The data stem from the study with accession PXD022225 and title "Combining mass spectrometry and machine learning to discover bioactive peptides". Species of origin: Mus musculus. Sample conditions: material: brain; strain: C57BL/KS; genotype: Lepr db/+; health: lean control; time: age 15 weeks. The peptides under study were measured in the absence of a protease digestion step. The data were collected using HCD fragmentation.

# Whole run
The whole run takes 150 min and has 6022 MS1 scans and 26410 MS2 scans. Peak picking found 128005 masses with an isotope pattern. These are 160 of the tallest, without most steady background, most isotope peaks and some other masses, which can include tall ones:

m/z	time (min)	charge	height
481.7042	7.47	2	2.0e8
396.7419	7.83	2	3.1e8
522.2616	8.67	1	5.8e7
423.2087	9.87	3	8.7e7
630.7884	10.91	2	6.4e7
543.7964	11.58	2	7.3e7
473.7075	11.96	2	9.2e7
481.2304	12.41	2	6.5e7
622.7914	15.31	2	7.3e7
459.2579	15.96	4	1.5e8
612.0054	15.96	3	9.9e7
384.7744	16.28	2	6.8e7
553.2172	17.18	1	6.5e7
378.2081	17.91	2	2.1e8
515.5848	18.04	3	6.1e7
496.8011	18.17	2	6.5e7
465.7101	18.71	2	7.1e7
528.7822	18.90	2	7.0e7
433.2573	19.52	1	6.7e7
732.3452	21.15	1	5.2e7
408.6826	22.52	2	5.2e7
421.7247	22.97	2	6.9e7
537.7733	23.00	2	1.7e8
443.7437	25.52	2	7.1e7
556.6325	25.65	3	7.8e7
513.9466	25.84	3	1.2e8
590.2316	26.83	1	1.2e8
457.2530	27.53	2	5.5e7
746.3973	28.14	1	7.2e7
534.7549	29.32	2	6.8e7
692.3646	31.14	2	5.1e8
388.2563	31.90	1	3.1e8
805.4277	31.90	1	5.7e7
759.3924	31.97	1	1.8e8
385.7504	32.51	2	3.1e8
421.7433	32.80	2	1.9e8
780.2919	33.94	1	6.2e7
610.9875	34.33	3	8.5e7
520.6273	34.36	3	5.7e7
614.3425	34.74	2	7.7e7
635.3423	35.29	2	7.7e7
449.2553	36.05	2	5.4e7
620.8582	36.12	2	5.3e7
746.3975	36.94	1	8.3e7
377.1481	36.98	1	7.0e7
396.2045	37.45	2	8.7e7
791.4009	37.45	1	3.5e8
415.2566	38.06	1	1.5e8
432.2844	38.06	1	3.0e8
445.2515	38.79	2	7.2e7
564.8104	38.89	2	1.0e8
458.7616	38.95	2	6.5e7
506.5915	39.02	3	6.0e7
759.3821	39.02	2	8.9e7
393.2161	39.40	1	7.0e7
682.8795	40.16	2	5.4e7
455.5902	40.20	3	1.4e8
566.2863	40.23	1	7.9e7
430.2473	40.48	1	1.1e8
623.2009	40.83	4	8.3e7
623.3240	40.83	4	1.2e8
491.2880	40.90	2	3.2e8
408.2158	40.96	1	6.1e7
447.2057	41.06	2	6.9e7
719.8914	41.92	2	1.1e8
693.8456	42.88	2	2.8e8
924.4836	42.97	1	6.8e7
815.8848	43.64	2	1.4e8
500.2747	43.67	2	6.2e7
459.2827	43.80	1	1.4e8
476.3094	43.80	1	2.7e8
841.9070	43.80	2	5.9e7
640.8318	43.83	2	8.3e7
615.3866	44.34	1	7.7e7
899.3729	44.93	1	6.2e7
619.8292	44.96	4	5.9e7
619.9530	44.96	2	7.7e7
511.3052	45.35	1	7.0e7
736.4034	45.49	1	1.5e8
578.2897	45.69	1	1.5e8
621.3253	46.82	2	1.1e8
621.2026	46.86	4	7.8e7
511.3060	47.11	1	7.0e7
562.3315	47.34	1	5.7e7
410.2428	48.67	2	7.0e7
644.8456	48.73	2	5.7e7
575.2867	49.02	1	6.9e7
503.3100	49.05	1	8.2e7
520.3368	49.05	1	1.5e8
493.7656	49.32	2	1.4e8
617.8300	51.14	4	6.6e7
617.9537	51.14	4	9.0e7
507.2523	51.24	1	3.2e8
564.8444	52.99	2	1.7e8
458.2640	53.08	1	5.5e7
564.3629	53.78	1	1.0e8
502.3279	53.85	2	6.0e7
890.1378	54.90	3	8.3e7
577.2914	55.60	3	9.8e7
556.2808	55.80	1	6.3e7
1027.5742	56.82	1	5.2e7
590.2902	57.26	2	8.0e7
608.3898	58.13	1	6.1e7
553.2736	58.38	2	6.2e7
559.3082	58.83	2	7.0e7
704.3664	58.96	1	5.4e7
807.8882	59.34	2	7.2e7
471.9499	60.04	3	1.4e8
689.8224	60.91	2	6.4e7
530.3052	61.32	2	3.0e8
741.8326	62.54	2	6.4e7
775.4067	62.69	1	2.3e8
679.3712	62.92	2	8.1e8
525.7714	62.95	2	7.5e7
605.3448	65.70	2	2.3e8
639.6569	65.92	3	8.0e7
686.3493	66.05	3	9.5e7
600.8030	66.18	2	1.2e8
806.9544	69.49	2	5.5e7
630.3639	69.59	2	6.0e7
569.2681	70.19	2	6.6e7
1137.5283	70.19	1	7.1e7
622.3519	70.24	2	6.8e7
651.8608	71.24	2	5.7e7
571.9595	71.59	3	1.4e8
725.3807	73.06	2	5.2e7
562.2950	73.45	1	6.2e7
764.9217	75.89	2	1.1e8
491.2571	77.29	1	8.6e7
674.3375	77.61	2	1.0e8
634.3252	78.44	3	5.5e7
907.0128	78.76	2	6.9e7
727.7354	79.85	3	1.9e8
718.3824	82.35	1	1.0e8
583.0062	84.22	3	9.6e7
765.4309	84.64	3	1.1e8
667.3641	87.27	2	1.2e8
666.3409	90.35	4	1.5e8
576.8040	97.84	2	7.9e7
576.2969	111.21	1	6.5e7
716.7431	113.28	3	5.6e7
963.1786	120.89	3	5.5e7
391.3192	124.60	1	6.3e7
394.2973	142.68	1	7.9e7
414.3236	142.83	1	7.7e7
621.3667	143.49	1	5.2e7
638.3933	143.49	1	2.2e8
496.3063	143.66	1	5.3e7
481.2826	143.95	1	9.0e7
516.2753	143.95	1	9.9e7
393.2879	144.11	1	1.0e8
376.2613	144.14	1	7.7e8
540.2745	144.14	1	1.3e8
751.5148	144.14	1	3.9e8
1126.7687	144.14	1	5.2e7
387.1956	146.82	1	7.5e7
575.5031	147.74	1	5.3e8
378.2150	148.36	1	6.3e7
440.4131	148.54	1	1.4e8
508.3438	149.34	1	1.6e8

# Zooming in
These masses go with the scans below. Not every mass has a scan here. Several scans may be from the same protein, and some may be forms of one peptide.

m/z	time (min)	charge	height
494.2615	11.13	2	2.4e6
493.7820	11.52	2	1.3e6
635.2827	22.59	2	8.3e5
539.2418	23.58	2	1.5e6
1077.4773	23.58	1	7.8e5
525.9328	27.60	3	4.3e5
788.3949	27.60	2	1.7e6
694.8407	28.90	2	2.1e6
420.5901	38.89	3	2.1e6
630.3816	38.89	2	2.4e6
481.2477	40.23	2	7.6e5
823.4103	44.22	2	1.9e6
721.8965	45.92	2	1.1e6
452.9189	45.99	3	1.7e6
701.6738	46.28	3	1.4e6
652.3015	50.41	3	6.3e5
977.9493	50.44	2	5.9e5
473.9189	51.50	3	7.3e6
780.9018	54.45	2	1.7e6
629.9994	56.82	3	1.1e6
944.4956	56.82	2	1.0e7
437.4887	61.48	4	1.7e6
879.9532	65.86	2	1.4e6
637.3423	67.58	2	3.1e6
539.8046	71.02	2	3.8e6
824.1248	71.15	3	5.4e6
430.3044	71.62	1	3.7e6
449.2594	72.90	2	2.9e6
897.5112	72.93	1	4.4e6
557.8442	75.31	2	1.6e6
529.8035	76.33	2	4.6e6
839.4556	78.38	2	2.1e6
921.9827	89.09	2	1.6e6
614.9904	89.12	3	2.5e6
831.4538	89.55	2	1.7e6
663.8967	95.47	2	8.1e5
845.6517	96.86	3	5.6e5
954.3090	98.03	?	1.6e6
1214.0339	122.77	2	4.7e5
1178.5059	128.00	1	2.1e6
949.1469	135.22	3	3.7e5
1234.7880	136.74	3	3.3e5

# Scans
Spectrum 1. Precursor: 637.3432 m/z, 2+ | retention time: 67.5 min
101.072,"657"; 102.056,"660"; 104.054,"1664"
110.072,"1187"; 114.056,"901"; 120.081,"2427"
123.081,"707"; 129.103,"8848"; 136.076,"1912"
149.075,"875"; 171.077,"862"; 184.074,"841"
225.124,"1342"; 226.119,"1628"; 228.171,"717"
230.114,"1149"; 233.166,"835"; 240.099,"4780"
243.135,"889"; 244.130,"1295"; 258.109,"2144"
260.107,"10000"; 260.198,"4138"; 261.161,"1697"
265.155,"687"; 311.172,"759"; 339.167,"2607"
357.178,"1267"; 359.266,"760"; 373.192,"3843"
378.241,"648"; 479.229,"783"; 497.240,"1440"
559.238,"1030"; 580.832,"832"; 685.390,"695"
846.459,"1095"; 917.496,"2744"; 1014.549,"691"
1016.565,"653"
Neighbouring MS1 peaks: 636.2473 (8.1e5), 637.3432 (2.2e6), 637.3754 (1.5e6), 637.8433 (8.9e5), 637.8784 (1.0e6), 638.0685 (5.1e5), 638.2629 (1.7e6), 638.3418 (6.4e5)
Possible peptides:
1. [+42.0106]-AGSVADSDAVVKL	secure
Source protein: Galectin-related protein (Lgalsl, Q8VED9)
Annotated peaks: 114.056 is b1, 171.077 is b2, 226.119 is internal GSV-H2O, 230.114 is a3, 240.099 is b3-H2O, 244.130 is internal GSV, 258.109 is b3, 260.198 is y2, 339.167 is b4-H2O, 357.178 is b4, 359.266 is y3, 846.459 is y8, 917.496 is y9, 1016.565 is y10

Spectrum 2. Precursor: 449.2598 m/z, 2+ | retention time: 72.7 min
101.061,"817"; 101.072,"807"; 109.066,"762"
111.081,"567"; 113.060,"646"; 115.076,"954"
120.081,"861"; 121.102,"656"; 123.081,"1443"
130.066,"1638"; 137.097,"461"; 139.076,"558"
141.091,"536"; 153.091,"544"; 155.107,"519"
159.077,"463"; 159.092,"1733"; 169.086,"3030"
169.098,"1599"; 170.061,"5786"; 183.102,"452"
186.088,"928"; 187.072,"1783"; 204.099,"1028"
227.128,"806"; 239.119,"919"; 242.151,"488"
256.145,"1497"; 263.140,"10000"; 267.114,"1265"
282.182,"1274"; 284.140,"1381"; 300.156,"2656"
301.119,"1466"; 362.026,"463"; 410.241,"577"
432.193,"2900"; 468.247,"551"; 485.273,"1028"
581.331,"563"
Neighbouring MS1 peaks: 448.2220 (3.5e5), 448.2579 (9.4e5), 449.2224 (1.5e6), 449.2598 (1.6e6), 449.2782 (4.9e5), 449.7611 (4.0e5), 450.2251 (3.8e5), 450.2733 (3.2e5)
Possible peptides:
1. ADLLPALQG	probable
Source protein: Glycerol-3-phosphate phosphatase (Pgp, Q8CHP8)
Annotated peaks: 101.072 is imm(Q), 159.077 is a2, 186.088 is y2-H2O, 187.072 is b2, 204.099 is y2, 300.156 is b3, 468.247 is y5-NH3, 485.273 is y5, 581.331 is b6

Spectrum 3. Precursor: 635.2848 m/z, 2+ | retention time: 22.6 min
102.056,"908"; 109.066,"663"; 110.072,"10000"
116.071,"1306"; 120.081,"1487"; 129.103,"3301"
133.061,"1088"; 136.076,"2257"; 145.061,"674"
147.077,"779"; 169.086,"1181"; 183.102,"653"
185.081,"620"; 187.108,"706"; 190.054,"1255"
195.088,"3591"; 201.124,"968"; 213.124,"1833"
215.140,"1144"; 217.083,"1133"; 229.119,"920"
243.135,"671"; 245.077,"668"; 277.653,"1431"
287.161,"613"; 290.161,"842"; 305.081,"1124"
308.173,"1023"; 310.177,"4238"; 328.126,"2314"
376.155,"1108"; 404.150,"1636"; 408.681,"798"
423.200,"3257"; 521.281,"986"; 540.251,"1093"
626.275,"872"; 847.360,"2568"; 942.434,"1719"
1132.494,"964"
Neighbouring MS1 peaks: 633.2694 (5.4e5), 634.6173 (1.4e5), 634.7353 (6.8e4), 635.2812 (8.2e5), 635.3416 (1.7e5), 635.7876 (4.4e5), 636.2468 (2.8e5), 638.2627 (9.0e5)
Possible peptides:
1. HGIDPTGTYHGD	secure
Source protein: Tubulin beta-4B chain (Tubb4b, P68372) (or a close relative)
Annotated peaks: 110.072 is imm(H), 136.076 is imm(Y), 195.088 is b2, 201.124 is internal ID-CO, 229.119 is internal ID, 290.161 is b3-H2O, 308.173 is b3, 328.126 is y3, 423.200 is b4, 540.251 is b10++, 626.275 is p-H2O++, 847.360 is y8, 942.434 is b9, 1132.494 is y11

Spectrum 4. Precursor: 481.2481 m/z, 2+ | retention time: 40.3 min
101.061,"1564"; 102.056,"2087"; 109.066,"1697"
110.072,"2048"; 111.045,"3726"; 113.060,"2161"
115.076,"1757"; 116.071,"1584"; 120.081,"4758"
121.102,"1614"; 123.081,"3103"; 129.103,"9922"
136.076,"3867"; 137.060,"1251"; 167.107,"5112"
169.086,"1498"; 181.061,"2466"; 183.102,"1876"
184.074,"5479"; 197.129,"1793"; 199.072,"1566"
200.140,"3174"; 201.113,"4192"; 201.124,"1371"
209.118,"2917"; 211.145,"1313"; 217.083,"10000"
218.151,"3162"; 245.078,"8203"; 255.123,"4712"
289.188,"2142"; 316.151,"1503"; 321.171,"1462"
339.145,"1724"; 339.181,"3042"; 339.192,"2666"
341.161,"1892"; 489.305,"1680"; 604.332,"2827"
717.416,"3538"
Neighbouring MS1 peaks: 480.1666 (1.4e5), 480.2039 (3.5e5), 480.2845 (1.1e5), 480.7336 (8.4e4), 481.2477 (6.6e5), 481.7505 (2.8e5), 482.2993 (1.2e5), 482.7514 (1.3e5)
Possible peptides:
1. DELDSIAKA	secure
Source protein: Transitional endoplasmic reticulum ATPase (Vcp, Q01853)
Annotated peaks: 102.056 is imm(E), 200.140 is y2-H2O, 201.124 is y2-NH3, 217.083 is a2, 218.151 is y2, 245.078 is b2, 289.188 is y3, 316.151 is internal LDS, 489.305 is y5, 604.332 is y6, 717.416 is y7

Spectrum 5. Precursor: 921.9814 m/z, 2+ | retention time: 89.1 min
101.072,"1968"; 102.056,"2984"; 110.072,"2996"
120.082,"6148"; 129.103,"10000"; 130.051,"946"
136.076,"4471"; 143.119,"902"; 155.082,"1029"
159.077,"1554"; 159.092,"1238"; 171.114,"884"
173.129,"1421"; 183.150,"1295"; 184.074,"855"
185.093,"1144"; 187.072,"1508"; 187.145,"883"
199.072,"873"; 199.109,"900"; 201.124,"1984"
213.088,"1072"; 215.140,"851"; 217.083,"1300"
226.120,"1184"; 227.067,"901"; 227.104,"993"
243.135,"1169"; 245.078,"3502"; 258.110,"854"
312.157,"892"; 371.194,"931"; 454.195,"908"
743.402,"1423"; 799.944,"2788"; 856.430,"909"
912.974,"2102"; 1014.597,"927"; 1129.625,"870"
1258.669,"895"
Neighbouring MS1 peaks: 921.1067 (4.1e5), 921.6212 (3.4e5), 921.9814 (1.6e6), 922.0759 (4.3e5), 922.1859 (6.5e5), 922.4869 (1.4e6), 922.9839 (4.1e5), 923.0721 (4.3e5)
Possible peptides:
1. EDIGGLEDVKRELQEL	probable
Source protein: Transitional endoplasmic reticulum ATPase (Vcp, Q01853)
Annotated peaks: 101.072 is imm(Q), 102.056 is a1, 217.083 is a2, 227.067 is b2-H2O, 243.135 is y2-H2O, 245.078 is b2, 371.194 is y3-H2O, 454.195 is b5-H2O, 743.402 is y13++, 799.944 is y14++, 856.430 is b15++, 912.974 is p-H2O++, 1014.597 is y8, 1129.625 is y9, 1258.669 is y10

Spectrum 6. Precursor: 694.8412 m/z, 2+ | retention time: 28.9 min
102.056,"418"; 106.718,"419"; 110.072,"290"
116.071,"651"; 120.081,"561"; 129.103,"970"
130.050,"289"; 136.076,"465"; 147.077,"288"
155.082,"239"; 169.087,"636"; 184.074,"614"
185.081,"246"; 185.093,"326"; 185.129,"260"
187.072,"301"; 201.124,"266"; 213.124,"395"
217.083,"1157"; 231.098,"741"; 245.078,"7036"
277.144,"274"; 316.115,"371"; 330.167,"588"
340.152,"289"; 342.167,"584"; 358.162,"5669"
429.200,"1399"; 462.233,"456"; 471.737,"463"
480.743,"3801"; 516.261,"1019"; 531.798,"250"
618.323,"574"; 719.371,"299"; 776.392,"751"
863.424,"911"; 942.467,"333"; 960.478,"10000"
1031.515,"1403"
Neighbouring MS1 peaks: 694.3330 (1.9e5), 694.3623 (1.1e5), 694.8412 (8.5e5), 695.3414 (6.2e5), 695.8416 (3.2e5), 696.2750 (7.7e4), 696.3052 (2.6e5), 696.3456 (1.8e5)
Possible peptides:
1. DELAPSGTGVSREA	secure
Source protein: Amyloid beta precursor like protein 1 (Aplp1, Q03157)
Annotated peaks: 102.056 is imm(E), 185.093 is internal PS, 185.129 is internal LA, 217.083 is a2, 245.078 is b2, 330.167 is a3, 340.152 is b3-H2O, 358.162 is b3, 429.200 is b4, 462.233 is y4, 471.737 is y10-H2O++, 480.743 is y10++, 516.261 is y11++, 618.323 is y6, 719.371 is y7, 776.392 is y8, 863.424 is y9, 942.467 is y10-H2O, 960.478 is y10, 1031.515 is y11

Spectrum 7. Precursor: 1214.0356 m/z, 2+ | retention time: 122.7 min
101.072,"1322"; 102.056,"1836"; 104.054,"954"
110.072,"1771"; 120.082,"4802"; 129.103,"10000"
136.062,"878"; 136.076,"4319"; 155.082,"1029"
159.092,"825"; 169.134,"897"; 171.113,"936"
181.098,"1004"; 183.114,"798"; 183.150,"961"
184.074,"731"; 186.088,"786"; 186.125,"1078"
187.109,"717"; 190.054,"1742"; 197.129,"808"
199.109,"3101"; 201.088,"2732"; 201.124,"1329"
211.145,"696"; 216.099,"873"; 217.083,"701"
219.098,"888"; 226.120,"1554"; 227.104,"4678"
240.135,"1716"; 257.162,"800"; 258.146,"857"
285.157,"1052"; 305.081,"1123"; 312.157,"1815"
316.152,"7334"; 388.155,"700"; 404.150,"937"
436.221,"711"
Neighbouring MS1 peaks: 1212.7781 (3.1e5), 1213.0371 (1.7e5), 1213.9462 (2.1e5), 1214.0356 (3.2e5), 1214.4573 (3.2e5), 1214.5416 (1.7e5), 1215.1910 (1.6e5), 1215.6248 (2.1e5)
Possible peptides: no reliable match

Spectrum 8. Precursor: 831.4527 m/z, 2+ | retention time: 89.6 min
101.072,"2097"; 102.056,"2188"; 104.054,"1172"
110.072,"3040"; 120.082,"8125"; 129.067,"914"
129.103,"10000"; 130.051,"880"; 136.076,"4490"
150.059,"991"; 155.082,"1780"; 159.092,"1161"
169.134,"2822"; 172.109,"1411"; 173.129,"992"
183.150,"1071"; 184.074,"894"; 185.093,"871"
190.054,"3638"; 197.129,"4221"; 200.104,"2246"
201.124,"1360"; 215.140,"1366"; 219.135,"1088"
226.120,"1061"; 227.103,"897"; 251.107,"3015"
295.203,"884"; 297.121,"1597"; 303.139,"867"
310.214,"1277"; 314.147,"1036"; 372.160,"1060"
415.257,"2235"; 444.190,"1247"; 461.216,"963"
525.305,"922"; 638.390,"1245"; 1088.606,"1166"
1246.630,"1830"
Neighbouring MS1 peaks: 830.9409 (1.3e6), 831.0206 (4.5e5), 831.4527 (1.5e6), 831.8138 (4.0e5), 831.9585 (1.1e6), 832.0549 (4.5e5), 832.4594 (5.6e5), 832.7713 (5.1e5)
Possible peptides:
1. QANFISIKGPELLTM	probable
Source protein: Transitional endoplasmic reticulum ATPase (Vcp, Q01853)
Annotated peaks: 101.072 is a1, 102.056 is imm(E), 104.054 is imm(M), 120.082 is imm(F), 150.059 is y1, 172.109 is a2, 200.104 is b2, 251.107 is y2, 297.121 is b3-NH3, 314.147 is b3, 444.190 is b4-NH3, 461.216 is b4, 1088.606 is y10

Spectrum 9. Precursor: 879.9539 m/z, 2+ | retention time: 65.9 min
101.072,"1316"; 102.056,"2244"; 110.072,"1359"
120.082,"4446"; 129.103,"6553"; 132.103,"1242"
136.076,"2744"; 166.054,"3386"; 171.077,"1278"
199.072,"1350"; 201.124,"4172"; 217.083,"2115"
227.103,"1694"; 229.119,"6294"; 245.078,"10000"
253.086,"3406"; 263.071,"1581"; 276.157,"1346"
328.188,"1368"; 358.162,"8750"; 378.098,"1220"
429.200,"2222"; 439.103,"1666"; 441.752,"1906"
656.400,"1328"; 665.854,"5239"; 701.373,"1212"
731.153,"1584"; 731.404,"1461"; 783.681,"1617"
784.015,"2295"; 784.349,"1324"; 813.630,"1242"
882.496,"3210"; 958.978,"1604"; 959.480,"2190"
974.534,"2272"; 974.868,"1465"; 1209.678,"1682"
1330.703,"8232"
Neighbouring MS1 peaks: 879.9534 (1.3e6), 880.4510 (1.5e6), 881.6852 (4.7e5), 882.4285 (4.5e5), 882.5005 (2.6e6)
Compared with scan 6, this peptide measures about 370.23 Da heavier. Shared peaks include that scan's b2, b3 and b4. Shifted by that mass, divided by the ion's charge: scan 6's y10 to 1330.703 (y14 here), y10++ to 665.854 (y14++ here), y11++ to 701.373 (y15++ here).
Possible peptides:
1. DELAPSGTGVSREALSGL	probable
Source protein: Amyloid beta precursor like protein 1 (Aplp1, Q03157)
Annotated peaks: 102.056 is imm(E), 132.103 is y1, 217.083 is a2, 245.078 is b2, 276.157 is y3, 358.162 is b3, 429.200 is b4, 665.854 is y14++, 701.373 is y15++, 1330.703 is y14

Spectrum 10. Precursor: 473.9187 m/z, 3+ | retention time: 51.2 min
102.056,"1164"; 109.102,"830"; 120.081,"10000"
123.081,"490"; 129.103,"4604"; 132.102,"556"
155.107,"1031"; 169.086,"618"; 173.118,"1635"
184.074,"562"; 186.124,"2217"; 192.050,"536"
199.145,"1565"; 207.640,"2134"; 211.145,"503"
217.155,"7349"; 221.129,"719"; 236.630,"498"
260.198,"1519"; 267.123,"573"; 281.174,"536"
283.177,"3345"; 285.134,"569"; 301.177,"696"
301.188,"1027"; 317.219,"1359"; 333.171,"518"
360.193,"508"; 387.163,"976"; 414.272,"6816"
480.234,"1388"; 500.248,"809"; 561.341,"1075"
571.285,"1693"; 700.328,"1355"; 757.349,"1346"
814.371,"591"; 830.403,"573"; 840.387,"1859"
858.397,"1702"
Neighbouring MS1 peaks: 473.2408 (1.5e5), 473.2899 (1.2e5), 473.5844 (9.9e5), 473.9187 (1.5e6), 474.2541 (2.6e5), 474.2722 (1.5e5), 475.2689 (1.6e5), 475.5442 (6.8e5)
Possible peptides: no confident match

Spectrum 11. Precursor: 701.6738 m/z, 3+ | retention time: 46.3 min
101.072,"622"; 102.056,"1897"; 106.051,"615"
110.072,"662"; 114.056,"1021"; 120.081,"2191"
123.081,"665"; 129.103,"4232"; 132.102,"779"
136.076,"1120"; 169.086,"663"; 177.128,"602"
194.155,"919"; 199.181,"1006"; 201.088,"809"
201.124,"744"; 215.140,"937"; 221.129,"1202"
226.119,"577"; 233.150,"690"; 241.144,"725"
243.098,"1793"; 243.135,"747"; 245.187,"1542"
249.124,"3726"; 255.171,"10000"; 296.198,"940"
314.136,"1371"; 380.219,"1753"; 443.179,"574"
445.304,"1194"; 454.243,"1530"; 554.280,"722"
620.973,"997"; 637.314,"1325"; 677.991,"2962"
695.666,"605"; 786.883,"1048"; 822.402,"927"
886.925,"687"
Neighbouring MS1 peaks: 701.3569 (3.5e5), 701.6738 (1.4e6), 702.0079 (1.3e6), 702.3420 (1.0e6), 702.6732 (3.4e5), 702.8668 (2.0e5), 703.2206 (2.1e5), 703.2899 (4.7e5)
Possible peptides:
1. [+42.0106]-AEAEAGGDEARCVRLSAERA	uncertain
Source protein: Glycerol-3-phosphate phosphatase (Pgp, Q8CHP8), if the peptide is right
Annotated peaks: 102.056 is imm(E), 114.056 is b1, 243.098 is b2, 314.136 is b3, 443.179 is b4, 620.973 is y18+++, 695.666 is p-H2O+++, 786.883 is y15-NH3++, 822.402 is y16-NH3++, 886.925 is y17-NH3++

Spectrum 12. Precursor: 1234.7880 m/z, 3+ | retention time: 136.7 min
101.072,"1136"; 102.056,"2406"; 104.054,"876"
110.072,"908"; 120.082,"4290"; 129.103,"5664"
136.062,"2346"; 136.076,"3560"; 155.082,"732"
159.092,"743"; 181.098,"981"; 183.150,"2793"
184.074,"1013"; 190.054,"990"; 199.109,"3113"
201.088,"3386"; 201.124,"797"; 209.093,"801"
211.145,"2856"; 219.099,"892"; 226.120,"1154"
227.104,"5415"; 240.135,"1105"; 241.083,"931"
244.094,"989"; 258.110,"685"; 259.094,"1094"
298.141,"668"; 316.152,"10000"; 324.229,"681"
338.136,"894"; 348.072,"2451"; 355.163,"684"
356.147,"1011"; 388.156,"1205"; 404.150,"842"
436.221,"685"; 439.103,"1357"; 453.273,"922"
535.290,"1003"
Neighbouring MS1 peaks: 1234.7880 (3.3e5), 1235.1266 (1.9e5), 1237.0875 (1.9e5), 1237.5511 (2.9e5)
Possible peptides: no reliable match

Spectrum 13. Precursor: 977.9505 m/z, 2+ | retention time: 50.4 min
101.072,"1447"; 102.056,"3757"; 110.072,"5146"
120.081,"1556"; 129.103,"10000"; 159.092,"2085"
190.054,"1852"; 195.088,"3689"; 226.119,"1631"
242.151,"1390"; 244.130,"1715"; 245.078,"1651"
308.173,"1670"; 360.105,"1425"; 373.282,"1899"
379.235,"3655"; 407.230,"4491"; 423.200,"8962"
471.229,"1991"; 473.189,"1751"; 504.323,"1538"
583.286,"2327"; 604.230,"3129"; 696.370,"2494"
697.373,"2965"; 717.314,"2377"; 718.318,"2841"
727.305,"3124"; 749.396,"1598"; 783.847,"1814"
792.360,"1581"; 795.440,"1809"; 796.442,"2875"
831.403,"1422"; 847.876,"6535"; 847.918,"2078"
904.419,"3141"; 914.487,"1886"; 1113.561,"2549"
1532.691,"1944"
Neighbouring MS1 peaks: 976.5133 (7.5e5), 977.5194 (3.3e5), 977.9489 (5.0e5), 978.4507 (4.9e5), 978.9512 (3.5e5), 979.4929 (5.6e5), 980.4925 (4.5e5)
Compared with scan 3, the neutral mass is about 685.33 Da heavier. The peaks in common include that scan's b2, b3 and b4. Moved by the same mass: that scan's y8 to 1532.691 (y14 here).
Possible peptides:
1. HGIDPTGTYHGDSDLQLE	probable
Source protein: Tubulin beta-4B chain (Tubb4b, P68372) (or a close relative)
Annotated peaks: 101.072 is imm(Q), 102.056 is imm(E), 110.072 is imm(H), 195.088 is b2, 308.173 is b3, 423.200 is b4, 718.318 is y13++, 727.305 is b14++, 783.847 is b15++, 847.876 is b16++, 904.419 is b17++, 1532.691 is y14

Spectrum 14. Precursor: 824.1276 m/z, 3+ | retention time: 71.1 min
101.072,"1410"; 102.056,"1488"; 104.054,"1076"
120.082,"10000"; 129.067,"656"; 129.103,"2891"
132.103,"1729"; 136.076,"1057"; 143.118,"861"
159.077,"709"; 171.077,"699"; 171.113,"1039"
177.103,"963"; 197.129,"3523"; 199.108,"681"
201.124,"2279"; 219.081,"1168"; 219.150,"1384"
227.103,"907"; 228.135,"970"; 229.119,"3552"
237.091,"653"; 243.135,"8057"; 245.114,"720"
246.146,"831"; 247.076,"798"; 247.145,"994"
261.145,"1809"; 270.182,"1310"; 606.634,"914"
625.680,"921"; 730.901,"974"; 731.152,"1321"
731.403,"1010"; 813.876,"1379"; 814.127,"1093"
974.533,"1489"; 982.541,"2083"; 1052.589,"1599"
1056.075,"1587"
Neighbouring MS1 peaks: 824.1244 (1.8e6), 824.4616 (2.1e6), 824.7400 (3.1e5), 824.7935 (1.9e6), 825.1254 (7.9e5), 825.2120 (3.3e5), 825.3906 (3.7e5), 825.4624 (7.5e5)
Possible peptides:
1. GLVIGRGGENVKAINQQTGAFVEI	probable
Source protein: Far upstream element-binding protein 2 (Khsrp, Q3U0V1)
Annotated peaks: 101.072 is imm(Q), 102.056 is imm(E), 120.082 is imm(F), 129.067 is internal GA, 132.103 is y1, 143.118 is a2, 159.077 is internal TG, 171.113 is b2, 201.124 is internal VE-CO, 219.150 is internal FV-CO, 228.135 is internal IN, 229.119 is internal VE, 243.135 is y2-H2O, 247.145 is internal FV, 261.145 is y2, 270.182 is b3, 982.541 is b20++, 1052.589 is b11, 1056.075 is b21++

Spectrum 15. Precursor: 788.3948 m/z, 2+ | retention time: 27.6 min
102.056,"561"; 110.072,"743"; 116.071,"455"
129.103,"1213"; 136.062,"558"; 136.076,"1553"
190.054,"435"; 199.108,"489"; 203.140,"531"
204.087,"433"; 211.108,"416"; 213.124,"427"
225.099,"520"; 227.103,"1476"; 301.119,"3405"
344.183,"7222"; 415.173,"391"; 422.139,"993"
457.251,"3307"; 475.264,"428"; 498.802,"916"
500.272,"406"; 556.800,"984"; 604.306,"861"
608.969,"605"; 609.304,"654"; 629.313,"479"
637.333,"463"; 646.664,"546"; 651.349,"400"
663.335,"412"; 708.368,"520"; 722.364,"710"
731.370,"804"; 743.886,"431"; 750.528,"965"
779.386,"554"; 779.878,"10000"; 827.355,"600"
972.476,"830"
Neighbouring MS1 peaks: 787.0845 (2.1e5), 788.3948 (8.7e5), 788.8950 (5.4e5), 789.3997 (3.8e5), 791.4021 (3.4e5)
Possible peptides:
1. [+42.0106]-SVSARSAAAEERSVN	probable
Source protein: Septin-7 (Septin7, O55131)
Annotated peaks: 102.056 is a1, 211.108 is b2-H2O, 457.251 is y4-H2O, 475.264 is y4, 604.306 is y5, 629.313 is b12++, 722.364 is b14++, 779.386 is p-H2O++, 779.878 is p-NH3++, 972.476 is b10

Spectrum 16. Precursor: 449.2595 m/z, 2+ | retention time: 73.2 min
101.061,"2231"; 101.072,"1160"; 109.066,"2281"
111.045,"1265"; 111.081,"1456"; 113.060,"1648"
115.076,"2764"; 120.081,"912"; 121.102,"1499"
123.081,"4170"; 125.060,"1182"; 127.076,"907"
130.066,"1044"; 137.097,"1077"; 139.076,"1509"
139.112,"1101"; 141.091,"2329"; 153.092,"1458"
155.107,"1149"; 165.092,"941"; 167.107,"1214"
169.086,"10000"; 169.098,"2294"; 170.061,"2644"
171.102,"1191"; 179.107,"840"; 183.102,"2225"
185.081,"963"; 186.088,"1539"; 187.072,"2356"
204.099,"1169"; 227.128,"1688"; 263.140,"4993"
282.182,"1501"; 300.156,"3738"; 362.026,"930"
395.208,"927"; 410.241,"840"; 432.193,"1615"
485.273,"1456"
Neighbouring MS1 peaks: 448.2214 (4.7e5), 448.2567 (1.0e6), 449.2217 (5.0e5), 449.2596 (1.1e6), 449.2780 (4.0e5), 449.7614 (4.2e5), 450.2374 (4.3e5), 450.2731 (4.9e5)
Same precursor as scan 2. Recurring here: that scan's b2, b3, y2 and y5.
Possible peptides:
1. ADLLPALQG	probable
Source protein: Glycerol-3-phosphate phosphatase (Pgp, Q8CHP8)
Annotated peaks: 101.072 is imm(Q), 186.088 is y2-H2O, 187.072 is b2, 204.099 is y2, 300.156 is b3, 485.273 is y5

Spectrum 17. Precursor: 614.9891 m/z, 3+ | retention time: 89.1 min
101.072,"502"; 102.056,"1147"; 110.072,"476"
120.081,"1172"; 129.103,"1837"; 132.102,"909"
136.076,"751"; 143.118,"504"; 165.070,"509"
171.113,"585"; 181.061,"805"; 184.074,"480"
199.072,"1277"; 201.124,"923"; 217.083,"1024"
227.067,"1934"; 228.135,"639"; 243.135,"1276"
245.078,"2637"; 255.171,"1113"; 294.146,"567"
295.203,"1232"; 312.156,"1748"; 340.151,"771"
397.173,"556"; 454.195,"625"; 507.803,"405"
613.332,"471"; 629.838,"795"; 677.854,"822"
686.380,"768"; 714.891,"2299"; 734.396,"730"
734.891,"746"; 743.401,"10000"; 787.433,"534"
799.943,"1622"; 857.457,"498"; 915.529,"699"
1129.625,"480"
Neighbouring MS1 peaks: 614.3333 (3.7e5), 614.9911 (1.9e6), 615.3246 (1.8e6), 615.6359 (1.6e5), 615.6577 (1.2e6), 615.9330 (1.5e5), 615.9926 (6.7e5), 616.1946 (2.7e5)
Same neutral mass as scan 5, in a different charge state and at about the same time. The peaks in common include scan 5's b2, y9, y13++ and y14++.
Possible peptides:
1. EDIGGLEDVKRELQEL	secure
Source protein: Transitional endoplasmic reticulum ATPase (Vcp, Q01853)
Annotated peaks: 101.072 is imm(Q), 102.056 is a1, 132.102 is y1, 143.118 is internal IG-CO, 171.113 is internal IG, 217.083 is a2, 227.067 is b2-H2O, 228.135 is internal IGG, 243.135 is y2-H2O, 245.078 is b2, 340.151 is b3-H2O, 397.173 is b4-H2O, 454.195 is b5-H2O, 507.803 is y8++, 629.838 is y10++, 686.380 is y11++, 714.891 is y12++, 734.396 is y13-H2O++, 734.891 is y13-NH3++, 743.401 is y13++, 787.433 is y6, 799.943 is y14++, 857.457 is y15++, 915.529 is y7, 1129.625 is y9

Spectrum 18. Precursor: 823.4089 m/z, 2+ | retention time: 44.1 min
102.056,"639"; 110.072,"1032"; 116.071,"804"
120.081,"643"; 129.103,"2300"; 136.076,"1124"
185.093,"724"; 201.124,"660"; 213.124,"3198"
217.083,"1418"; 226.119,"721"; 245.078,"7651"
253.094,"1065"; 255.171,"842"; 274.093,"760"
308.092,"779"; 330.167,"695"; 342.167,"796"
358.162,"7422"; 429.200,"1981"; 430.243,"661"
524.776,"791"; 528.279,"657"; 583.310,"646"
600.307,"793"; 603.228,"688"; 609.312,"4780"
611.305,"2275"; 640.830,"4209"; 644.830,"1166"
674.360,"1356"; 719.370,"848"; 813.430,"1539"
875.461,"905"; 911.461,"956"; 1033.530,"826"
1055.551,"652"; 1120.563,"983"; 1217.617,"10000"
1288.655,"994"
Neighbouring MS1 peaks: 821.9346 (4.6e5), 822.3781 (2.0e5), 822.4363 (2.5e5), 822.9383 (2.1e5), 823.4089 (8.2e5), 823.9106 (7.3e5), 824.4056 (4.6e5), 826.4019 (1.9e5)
Against scan 9, the neutral mass is about 113.09 Da lighter. Shared peaks include that scan's b2, b3 and b4. Shifted by that mass, divided by the ion's charge: that scan's y14 to 1217.617 (y13 here), y14++ to 609.312 (y13++ here), y15++ to 644.830 (y14++ here).
Possible peptides:
1. DELAPSGTGVSREALSG	probable
Source protein: Amyloid beta precursor like protein 1 (Aplp1, Q03157)
Annotated peaks: 102.056 is imm(E), 185.093 is internal PS, 201.124 is internal LS, 217.083 is a2, 245.078 is b2, 330.167 is a3, 358.162 is b3, 429.200 is b4, 600.307 is y13-H2O++, 609.312 is y13++, 644.830 is y14++, 719.370 is y7, 875.461 is y9, 1033.530 is y11, 1120.563 is y12, 1217.617 is y13, 1288.655 is y14

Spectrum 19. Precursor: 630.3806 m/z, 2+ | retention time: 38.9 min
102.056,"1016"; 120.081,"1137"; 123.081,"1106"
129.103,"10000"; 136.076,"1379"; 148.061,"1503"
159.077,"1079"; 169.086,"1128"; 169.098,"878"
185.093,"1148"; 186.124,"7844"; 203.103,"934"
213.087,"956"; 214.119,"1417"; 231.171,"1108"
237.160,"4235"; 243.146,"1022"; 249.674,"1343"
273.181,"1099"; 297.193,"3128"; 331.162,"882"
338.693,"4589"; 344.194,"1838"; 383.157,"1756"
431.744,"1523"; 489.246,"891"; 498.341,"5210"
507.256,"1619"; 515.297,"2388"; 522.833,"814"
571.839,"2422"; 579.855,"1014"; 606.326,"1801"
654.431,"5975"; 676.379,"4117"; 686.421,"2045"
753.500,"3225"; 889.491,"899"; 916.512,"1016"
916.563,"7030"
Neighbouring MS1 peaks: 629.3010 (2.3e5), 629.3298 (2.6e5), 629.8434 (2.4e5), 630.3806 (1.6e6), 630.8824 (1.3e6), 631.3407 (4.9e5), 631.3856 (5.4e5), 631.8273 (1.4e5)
Possible peptides:
1. TGGKYVPRAVLV	secure
Source protein: Tubulin beta-4B chain (Tubb4b, P68372)
Annotated peaks: 136.076 is imm(Y), 159.077 is b2, 231.171 is y2, 243.146 is internal GGK, 344.194 is b4, 489.246 is b5-H2O, 507.256 is b5, 515.297 is b10++, 522.833 is y9++, 571.839 is b11++, 579.855 is y11++, 606.326 is b6, 654.431 is y6, 753.500 is y7, 916.563 is y8

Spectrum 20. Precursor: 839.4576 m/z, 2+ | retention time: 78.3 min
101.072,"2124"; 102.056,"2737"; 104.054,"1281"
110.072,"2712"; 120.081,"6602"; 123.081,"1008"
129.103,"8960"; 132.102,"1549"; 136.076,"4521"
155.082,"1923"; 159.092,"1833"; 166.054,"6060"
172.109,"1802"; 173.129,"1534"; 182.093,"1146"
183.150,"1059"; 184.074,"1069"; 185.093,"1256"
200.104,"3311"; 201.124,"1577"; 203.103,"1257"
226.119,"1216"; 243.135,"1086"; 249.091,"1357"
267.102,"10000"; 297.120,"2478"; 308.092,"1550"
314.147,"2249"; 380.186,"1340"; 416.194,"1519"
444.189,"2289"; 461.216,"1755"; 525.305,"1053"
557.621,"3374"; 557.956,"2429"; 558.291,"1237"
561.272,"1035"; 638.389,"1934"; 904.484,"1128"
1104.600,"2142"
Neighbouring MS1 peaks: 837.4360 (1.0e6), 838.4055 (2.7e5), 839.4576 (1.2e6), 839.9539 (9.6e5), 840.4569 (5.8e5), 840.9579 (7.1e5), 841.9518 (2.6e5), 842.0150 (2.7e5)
Compared with scan 8, the neutral mass is about 16.01 Da heavier. Recurring here: scan 8's b2, b3 and b4. Shifted by that mass: scan 8's y10 to 1104.600.
Possible peptides:
1. QANFISIKGPELLTM[+15.9949]	secure
Source protein: Transitional endoplasmic reticulum ATPase (Vcp, Q01853)
Annotated peaks: 101.072 is a1, 102.056 is imm(E), 104.054 is imm(M), 120.081 is imm(F), 155.082 is internal GP, 166.054 is y1, 172.109 is a2, 173.129 is internal IS-CO, 182.093 is b2-H2O, 200.104 is b2, 201.124 is internal IS, 203.103 is y2-CH4SO, 243.135 is internal EL, 249.091 is y2-H2O, 267.102 is y2, 297.120 is b3-NH3, 314.147 is b3, 380.186 is y3, 444.189 is b4-NH3, 461.216 is b4, 904.484 is y8, 1104.600 is y10

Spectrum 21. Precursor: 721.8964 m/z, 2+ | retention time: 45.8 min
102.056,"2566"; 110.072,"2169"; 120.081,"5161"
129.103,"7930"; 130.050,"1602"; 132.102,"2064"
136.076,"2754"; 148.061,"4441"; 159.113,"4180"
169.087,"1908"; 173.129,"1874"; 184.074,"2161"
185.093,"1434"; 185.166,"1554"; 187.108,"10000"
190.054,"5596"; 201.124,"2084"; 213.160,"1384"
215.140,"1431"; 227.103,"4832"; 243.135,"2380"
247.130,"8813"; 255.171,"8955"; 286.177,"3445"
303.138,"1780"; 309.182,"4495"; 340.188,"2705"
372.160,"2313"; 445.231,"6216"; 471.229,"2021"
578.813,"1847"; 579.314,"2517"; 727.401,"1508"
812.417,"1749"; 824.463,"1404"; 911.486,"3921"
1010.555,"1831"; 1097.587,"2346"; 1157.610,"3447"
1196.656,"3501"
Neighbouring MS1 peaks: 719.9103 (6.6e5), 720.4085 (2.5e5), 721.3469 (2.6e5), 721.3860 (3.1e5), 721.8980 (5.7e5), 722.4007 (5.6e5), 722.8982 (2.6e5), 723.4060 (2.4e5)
Possible peptides:
1. SVVPSPKVSDTVVE	probable
Source protein: Tubulin beta-4B chain (Tubb4b, P68372) (or a close relative)
Annotated peaks: 102.056 is imm(E), 130.050 is y1-H2O, 148.061 is y1, 159.113 is a2, 187.108 is b2, 247.130 is y2, 286.177 is b3, 579.314 is y11++, 1097.587 is b11, 1157.610 is y11, 1196.656 is b12

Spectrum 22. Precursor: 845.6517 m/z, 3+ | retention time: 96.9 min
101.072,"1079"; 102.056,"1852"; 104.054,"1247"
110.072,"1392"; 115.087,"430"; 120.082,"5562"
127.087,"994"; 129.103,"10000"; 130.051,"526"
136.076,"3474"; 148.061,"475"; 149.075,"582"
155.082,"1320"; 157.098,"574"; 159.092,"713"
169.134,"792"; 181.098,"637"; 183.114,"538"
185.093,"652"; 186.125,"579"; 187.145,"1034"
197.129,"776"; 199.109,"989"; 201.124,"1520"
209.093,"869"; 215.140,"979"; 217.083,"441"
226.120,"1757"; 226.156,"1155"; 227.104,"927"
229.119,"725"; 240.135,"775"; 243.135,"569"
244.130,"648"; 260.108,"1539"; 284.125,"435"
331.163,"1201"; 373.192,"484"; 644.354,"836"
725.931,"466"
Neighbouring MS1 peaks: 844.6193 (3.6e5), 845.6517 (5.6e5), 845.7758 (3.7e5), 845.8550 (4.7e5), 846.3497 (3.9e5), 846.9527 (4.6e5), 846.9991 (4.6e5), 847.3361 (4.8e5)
Possible peptides: not identified

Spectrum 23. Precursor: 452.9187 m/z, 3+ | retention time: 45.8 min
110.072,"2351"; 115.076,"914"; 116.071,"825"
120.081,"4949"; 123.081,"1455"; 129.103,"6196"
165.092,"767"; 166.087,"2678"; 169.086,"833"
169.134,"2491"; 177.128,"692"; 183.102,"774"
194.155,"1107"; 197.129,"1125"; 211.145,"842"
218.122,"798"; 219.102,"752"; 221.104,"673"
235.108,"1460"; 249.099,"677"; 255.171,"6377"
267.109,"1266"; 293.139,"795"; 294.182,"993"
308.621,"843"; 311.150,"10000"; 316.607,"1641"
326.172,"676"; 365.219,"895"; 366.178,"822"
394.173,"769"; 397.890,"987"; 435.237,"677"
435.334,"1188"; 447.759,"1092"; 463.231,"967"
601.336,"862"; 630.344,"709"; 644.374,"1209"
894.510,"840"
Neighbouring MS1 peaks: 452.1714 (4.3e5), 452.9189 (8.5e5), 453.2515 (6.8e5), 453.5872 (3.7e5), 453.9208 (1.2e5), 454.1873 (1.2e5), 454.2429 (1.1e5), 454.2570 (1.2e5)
Possible peptides:
1. PVEHPDKFLKF	secure
Source protein: Transitional endoplasmic reticulum ATPase (Vcp, Q01853)
Annotated peaks: 110.072 is imm(H), 120.081 is imm(F), 166.087 is y1, 169.134 is a2, 197.129 is b2, 294.182 is y2, 326.172 is b3, 366.178 is internal VEH, 435.237 is a4, 447.759 is y7++, 463.231 is b4, 601.336 is internal PDKFL, 630.344 is y10++, 894.510 is y7

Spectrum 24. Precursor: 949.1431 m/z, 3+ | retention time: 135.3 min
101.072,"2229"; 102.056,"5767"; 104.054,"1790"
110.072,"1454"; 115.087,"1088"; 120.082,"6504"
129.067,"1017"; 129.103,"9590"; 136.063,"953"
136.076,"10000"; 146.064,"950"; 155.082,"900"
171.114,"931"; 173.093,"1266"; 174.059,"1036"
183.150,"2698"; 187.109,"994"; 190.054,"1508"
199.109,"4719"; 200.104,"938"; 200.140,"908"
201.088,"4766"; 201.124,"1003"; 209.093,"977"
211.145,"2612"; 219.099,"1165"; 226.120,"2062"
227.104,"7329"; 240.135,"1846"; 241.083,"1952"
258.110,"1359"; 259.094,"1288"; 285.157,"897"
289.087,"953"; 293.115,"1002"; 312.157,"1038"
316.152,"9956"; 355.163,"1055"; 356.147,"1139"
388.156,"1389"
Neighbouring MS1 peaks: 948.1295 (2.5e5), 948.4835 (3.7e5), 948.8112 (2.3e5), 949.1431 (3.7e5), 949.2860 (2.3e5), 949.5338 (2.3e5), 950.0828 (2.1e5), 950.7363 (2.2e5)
Possible peptides: unknown

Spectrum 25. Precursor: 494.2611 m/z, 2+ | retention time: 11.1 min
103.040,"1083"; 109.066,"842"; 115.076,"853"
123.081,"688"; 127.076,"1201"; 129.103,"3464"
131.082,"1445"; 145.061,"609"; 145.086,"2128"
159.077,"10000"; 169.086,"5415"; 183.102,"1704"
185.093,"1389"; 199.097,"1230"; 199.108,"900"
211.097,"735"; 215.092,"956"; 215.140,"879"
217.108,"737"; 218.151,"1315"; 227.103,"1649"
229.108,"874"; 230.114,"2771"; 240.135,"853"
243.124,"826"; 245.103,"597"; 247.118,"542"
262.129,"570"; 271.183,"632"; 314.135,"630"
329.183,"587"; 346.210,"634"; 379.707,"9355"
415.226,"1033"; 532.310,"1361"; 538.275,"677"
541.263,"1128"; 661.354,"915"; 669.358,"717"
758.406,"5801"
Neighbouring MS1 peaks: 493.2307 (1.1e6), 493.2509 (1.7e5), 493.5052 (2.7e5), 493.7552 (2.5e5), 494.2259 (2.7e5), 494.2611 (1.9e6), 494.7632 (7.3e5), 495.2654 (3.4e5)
Possible peptides:
1. TGAPESVQKA	secure
Source protein: Far upstream element-binding protein 2 (Khsrp, Q3U0V1)
Annotated peaks: 131.082 is a2, 159.077 is b2, 199.108 is internal PE-CO, 218.151 is y2, 227.103 is internal PE, 230.114 is b3, 314.135 is internal PES, 329.183 is y3-NH3, 346.210 is y3, 379.707 is y7++, 415.226 is y8++, 532.310 is y5, 541.263 is internal PESVQ, 661.354 is y6, 669.358 is internal PESVQK, 758.406 is y7

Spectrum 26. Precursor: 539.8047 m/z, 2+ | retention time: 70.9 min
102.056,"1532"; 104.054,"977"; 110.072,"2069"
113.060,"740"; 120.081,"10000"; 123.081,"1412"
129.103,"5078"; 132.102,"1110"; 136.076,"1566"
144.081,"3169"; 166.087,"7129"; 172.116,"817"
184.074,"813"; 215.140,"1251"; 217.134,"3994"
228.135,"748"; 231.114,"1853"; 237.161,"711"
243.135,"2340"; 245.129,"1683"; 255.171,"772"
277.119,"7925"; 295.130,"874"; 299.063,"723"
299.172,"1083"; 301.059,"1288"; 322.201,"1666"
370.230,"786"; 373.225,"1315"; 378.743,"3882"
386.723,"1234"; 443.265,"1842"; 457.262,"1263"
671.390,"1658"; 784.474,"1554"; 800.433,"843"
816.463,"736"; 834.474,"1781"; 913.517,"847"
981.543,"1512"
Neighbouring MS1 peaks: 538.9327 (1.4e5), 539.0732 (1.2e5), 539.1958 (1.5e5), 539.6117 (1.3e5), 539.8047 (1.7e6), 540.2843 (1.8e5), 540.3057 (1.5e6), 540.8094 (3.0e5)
Possible peptides:
1. PFKQGLLEF	secure
Source protein: Glutaredoxin-1 (Glrx, Q9QUH0)
Annotated peaks: 102.056 is imm(E), 120.081 is imm(F), 166.087 is y1, 215.140 is internal LE-CO, 217.134 is a2, 243.135 is internal LE, 245.129 is b2, 277.119 is y2-H2O, 295.130 is y2, 299.172 is internal QGL, 373.225 is b3, 457.262 is b8++, 671.390 is b6, 784.474 is b7, 816.463 is y7-H2O, 834.474 is y7, 913.517 is b8, 981.543 is y8

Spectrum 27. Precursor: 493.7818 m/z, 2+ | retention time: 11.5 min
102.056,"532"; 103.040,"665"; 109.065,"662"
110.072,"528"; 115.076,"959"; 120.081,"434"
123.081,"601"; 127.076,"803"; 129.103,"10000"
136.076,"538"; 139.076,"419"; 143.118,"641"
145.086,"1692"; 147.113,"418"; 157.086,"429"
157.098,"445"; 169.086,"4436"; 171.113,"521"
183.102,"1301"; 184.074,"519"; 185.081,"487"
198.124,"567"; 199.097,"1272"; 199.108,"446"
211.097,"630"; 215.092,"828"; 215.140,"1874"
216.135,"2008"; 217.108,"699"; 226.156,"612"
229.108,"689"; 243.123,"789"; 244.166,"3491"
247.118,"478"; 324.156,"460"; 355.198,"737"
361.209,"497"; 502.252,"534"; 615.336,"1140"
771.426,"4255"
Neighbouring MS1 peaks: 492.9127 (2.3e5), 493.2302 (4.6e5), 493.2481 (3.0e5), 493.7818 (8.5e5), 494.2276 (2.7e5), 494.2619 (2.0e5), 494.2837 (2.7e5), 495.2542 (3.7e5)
Possible peptides:
1. SKGVIEEPK	secure
Source protein: Glucose-induced degradation protein 8 homolog (Gid8, Q9D7M1)
Annotated peaks: 102.056 is imm(E), 129.103 is y1-H2O, 147.113 is y1, 198.124 is b2-H2O, 199.108 is b2-NH3, 216.135 is b2, 226.156 is y2-H2O, 244.166 is y2, 355.198 is b4-NH3, 502.252 is y4, 615.336 is y5, 771.426 is y7

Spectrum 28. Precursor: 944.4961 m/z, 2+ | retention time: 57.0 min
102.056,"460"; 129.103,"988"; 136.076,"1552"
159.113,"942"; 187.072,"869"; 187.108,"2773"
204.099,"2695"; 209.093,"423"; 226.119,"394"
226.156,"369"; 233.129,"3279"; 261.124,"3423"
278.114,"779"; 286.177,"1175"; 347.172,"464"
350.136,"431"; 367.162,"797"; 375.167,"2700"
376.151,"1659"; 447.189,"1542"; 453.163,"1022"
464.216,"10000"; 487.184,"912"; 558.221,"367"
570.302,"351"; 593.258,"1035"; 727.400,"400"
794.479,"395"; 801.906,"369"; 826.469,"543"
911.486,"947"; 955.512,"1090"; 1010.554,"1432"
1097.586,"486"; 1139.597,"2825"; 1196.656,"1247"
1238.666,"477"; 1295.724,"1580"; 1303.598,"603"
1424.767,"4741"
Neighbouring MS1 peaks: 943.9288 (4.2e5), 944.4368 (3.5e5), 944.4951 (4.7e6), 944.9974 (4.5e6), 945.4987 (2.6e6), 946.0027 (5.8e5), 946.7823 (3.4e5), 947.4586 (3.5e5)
Against scan 21, this peptide measures about 445.20 Da heavier. The peaks in common include that scan's b2, b3, b11 and b12. Moved by the same mass, divided by the ion's charge: scan 21's y1 to 593.258 (y5 here), y11++ to 801.906 (y15++ here).
Possible peptides:
1. SVVPSPKVSDTVVEPYNA	secure
Source protein: Tubulin beta-4B chain (Tubb4b, P68372) (or a close relative)
Annotated peaks: 102.056 is imm(E), 136.076 is imm(Y), 159.113 is a2, 187.072 is y2-NH3, 187.108 is b2, 204.099 is y2, 226.156 is internal PK, 233.129 is internal PY-CO, 261.124 is internal PY, 278.114 is internal YN, 286.177 is b3, 350.136 is y3-NH3, 367.162 is y3, 375.167 is internal PYN, 447.189 is y4-NH3, 464.216 is y4, 593.258 is y5, 794.479 is b8, 801.906 is y15++, 1097.586 is b11, 1196.656 is b12, 1295.724 is b13, 1424.767 is b14

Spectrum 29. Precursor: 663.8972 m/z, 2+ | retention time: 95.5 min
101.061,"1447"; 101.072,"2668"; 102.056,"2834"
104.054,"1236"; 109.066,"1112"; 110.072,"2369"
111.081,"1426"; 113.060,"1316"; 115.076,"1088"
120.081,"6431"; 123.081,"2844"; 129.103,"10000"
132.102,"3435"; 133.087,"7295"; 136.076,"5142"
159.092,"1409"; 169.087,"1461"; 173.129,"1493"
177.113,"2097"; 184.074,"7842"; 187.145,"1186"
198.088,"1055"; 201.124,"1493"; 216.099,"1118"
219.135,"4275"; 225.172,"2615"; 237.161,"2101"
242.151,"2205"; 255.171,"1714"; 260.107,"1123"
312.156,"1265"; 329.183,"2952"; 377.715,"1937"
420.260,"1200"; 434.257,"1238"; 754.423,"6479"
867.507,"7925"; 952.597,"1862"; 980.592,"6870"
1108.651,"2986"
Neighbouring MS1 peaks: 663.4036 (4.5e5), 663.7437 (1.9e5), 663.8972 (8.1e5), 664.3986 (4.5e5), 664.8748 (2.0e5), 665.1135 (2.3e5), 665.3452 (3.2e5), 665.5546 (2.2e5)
Possible peptides:
1. AARIINDLLQSL	probable
Source protein: Far upstream element-binding protein 2 (Khsrp, Q3U0V1)
Annotated peaks: 101.072 is imm(Q), 132.102 is y1, 201.124 is y2-H2O, 219.135 is y2, 329.183 is y3-H2O, 377.715 is b7++, 434.257 is b8++, 754.423 is b7, 867.507 is b8, 952.597 is a9, 980.592 is b9, 1108.651 is b10

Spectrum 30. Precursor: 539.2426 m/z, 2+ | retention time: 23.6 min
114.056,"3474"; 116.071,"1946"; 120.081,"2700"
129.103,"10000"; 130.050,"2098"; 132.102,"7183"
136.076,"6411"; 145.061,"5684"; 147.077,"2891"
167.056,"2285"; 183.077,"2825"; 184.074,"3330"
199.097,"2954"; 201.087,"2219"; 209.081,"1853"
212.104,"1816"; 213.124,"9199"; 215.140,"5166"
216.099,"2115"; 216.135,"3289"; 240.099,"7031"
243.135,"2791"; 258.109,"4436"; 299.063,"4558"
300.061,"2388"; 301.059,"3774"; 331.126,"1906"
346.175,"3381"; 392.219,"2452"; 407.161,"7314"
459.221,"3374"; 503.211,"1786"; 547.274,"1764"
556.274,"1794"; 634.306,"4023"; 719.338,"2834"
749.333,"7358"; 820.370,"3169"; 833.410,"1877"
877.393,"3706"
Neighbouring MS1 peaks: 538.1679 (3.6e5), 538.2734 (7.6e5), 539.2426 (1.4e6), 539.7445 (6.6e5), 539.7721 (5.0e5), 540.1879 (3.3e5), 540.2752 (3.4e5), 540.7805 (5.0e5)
Possible peptides:
1. [+42.0106]-ASGADSKGDDL	secure
Source protein: Transitional endoplasmic reticulum ATPase (Vcp, Q01853)
Annotated peaks: 114.056 is b1, 132.102 is y1, 183.077 is b2-H2O, 201.087 is b2, 216.099 is internal SGA, 240.099 is b3-H2O, 258.109 is b3, 331.126 is internal SGAD, 547.274 is y5, 634.306 is y6, 749.333 is y7, 820.370 is y8, 877.393 is y9

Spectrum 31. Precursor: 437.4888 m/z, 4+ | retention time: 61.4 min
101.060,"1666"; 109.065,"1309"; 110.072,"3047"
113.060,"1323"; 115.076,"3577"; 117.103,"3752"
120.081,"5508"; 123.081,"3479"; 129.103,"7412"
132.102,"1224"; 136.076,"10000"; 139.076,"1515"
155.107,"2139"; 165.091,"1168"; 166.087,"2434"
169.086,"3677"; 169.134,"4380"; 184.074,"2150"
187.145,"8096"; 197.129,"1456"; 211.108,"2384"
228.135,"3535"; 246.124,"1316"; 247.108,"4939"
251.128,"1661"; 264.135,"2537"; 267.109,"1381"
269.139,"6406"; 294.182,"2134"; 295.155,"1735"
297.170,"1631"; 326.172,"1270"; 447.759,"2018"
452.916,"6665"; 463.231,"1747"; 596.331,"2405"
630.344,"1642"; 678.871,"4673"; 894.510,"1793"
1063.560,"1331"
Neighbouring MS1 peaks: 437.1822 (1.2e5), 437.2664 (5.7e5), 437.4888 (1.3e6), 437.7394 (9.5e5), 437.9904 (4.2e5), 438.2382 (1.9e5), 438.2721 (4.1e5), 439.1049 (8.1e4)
Compared with scan 23, this peptide measures about 390.19 Da heavier. The peaks in common include scan 23's y1, y2, y7, y7++ and y10++.
Possible peptides:
1. VQYPVEHPDKFLKF	probable
Source protein: Transitional endoplasmic reticulum ATPase (Vcp, Q01853)
Annotated peaks: 110.072 is imm(H), 120.081 is imm(F), 136.076 is imm(Y), 166.087 is y1, 211.108 is b2-NH3, 228.135 is b2, 294.182 is y2, 326.172 is internal PVE, 447.759 is y7++, 452.916 is y11+++, 463.231 is internal PVEH, 630.344 is y10++, 678.871 is y11++, 894.510 is y7

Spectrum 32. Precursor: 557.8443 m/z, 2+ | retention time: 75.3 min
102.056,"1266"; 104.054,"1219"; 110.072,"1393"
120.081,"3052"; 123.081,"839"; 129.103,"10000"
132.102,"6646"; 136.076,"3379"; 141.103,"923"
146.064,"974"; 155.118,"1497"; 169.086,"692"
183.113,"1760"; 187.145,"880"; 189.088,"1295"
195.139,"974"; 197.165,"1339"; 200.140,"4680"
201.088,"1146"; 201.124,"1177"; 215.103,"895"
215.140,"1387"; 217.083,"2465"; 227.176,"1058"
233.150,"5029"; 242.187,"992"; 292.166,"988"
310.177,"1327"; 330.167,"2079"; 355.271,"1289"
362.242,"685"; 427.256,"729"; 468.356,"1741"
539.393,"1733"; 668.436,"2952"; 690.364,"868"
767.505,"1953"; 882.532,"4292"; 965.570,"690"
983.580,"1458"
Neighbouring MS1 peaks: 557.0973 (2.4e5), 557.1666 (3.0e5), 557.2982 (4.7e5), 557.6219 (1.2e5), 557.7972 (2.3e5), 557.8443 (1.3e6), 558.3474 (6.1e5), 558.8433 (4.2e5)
Possible peptides:
1. KLLLAEVDTL	secure
Source protein: Glycerol-3-phosphate phosphatase (Pgp, Q8CHP8)
Annotated peaks: 102.056 is imm(E), 132.102 is y1, 189.088 is internal DT-CO, 201.088 is internal AE, 215.103 is internal VD, 215.140 is y2-H2O, 217.083 is internal DT, 227.176 is internal LL, 233.150 is y2, 242.187 is b2, 330.167 is y3-H2O, 355.271 is b3, 427.256 is internal LLAE, 468.356 is b4, 539.393 is b5, 668.436 is b6, 767.505 is b7, 882.532 is b8, 965.570 is b9-H2O, 983.580 is b9

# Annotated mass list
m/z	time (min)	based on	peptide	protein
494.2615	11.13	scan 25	TGAPESVQKA	Khsrp
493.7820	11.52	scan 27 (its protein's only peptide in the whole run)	SKGVIEEPK	Gid8 (rests on one peptide)
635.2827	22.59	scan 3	HGIDPTGTYHGD	Tubb4b (or a close relative)
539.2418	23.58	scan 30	[+42.0106]-ASGADSKGDDL	Vcp
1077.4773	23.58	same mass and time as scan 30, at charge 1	[+42.0106]-ASGADSKGDDL	Vcp
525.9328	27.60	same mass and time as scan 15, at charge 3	[+42.0106]-SVSARSAAAEERSVN	Septin7
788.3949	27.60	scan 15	[+42.0106]-SVSARSAAAEERSVN	Septin7
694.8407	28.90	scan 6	DELAPSGTGVSREA	Aplp1
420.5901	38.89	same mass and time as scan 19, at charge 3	TGGKYVPRAVLV	Tubb4b
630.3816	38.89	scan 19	TGGKYVPRAVLV	Tubb4b
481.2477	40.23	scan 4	DELDSIAKA	Vcp
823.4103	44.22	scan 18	DELAPSGTGVSREALSG	Aplp1
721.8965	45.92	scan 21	SVVPSPKVSDTVVE	Tubb4b (or a close relative)
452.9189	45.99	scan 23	PVEHPDKFLKF	Vcp
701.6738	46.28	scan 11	[+42.0106]-AEAEAGGDEARCVRLSAERA (uncertain)	Pgp, if the peptide is right
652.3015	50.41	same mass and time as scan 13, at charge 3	HGIDPTGTYHGDSDLQLE	Tubb4b (or a close relative)
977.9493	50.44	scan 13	HGIDPTGTYHGDSDLQLE	Tubb4b (or a close relative)
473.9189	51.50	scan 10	unlabelled	-
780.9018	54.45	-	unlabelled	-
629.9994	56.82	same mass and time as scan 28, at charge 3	SVVPSPKVSDTVVEPYNA	Tubb4b (or a close relative)
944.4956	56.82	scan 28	SVVPSPKVSDTVVEPYNA	Tubb4b (or a close relative)
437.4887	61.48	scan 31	VQYPVEHPDKFLKF	Vcp
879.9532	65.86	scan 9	DELAPSGTGVSREALSGL	Aplp1
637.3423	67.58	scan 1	[+42.0106]-AGSVADSDAVVKL	Lgalsl
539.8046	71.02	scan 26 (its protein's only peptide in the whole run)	PFKQGLLEF	Glrx (rests on one peptide)
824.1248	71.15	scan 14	GLVIGRGGENVKAINQQTGAFVEI	Khsrp
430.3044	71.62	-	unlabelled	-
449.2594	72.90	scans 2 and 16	ADLLPALQG	Pgp
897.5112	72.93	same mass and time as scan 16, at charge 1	ADLLPALQG	Pgp
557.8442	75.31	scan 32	KLLLAEVDTL	Pgp
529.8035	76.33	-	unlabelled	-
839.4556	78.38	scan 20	QANFISIKGPELLTM[+15.9949]	Vcp
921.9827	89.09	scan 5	EDIGGLEDVKRELQEL	Vcp
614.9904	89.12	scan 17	EDIGGLEDVKRELQEL	Vcp
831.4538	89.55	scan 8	QANFISIKGPELLTM	Vcp
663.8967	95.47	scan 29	AARIINDLLQSL	Khsrp
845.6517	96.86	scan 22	unlabelled	-
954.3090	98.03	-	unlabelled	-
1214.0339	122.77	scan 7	unlabelled	-
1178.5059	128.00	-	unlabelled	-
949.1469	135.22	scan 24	unlabelled	-
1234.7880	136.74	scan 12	unlabelled	-

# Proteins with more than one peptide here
- Scans 2, 16 and 32: 2 peptides of Glycerol-3-phosphate phosphatase (Pgp, Q8CHP8). These scans cover residues 22-31 and 313-321 of its 321 residues. Scan 11 may belong here too.
- Scans 3, 13, 19, 21 and 28: 5 peptides of Tubulin beta-4B chain (Tubb4b, P68372). These scans cover residues 28-45, 55-66 and 168-185 of its 445 residues. 4 of the peptides could also come from a close relative.
- Scans 4, 5, 8, 17, 20, 23, 30 and 31: 6 peptides of Transitional endoplasmic reticulum ATPase (Vcp, Q01853). These scans cover residues 2-12, 477-506, 536-550 and 577-585 of its 806 residues.
- Scans 6, 9 and 18: 3 peptides of Amyloid beta precursor like protein 1 (Aplp1, Q03157). These scans cover residues 572-589 of its 654 residues.
- Scans 14, 25 and 29: 3 peptides of Far upstream element-binding protein 2 (Khsrp, Q3U0V1). These scans cover residues 196-205, 383-394 and 438-461 of its 748 residues.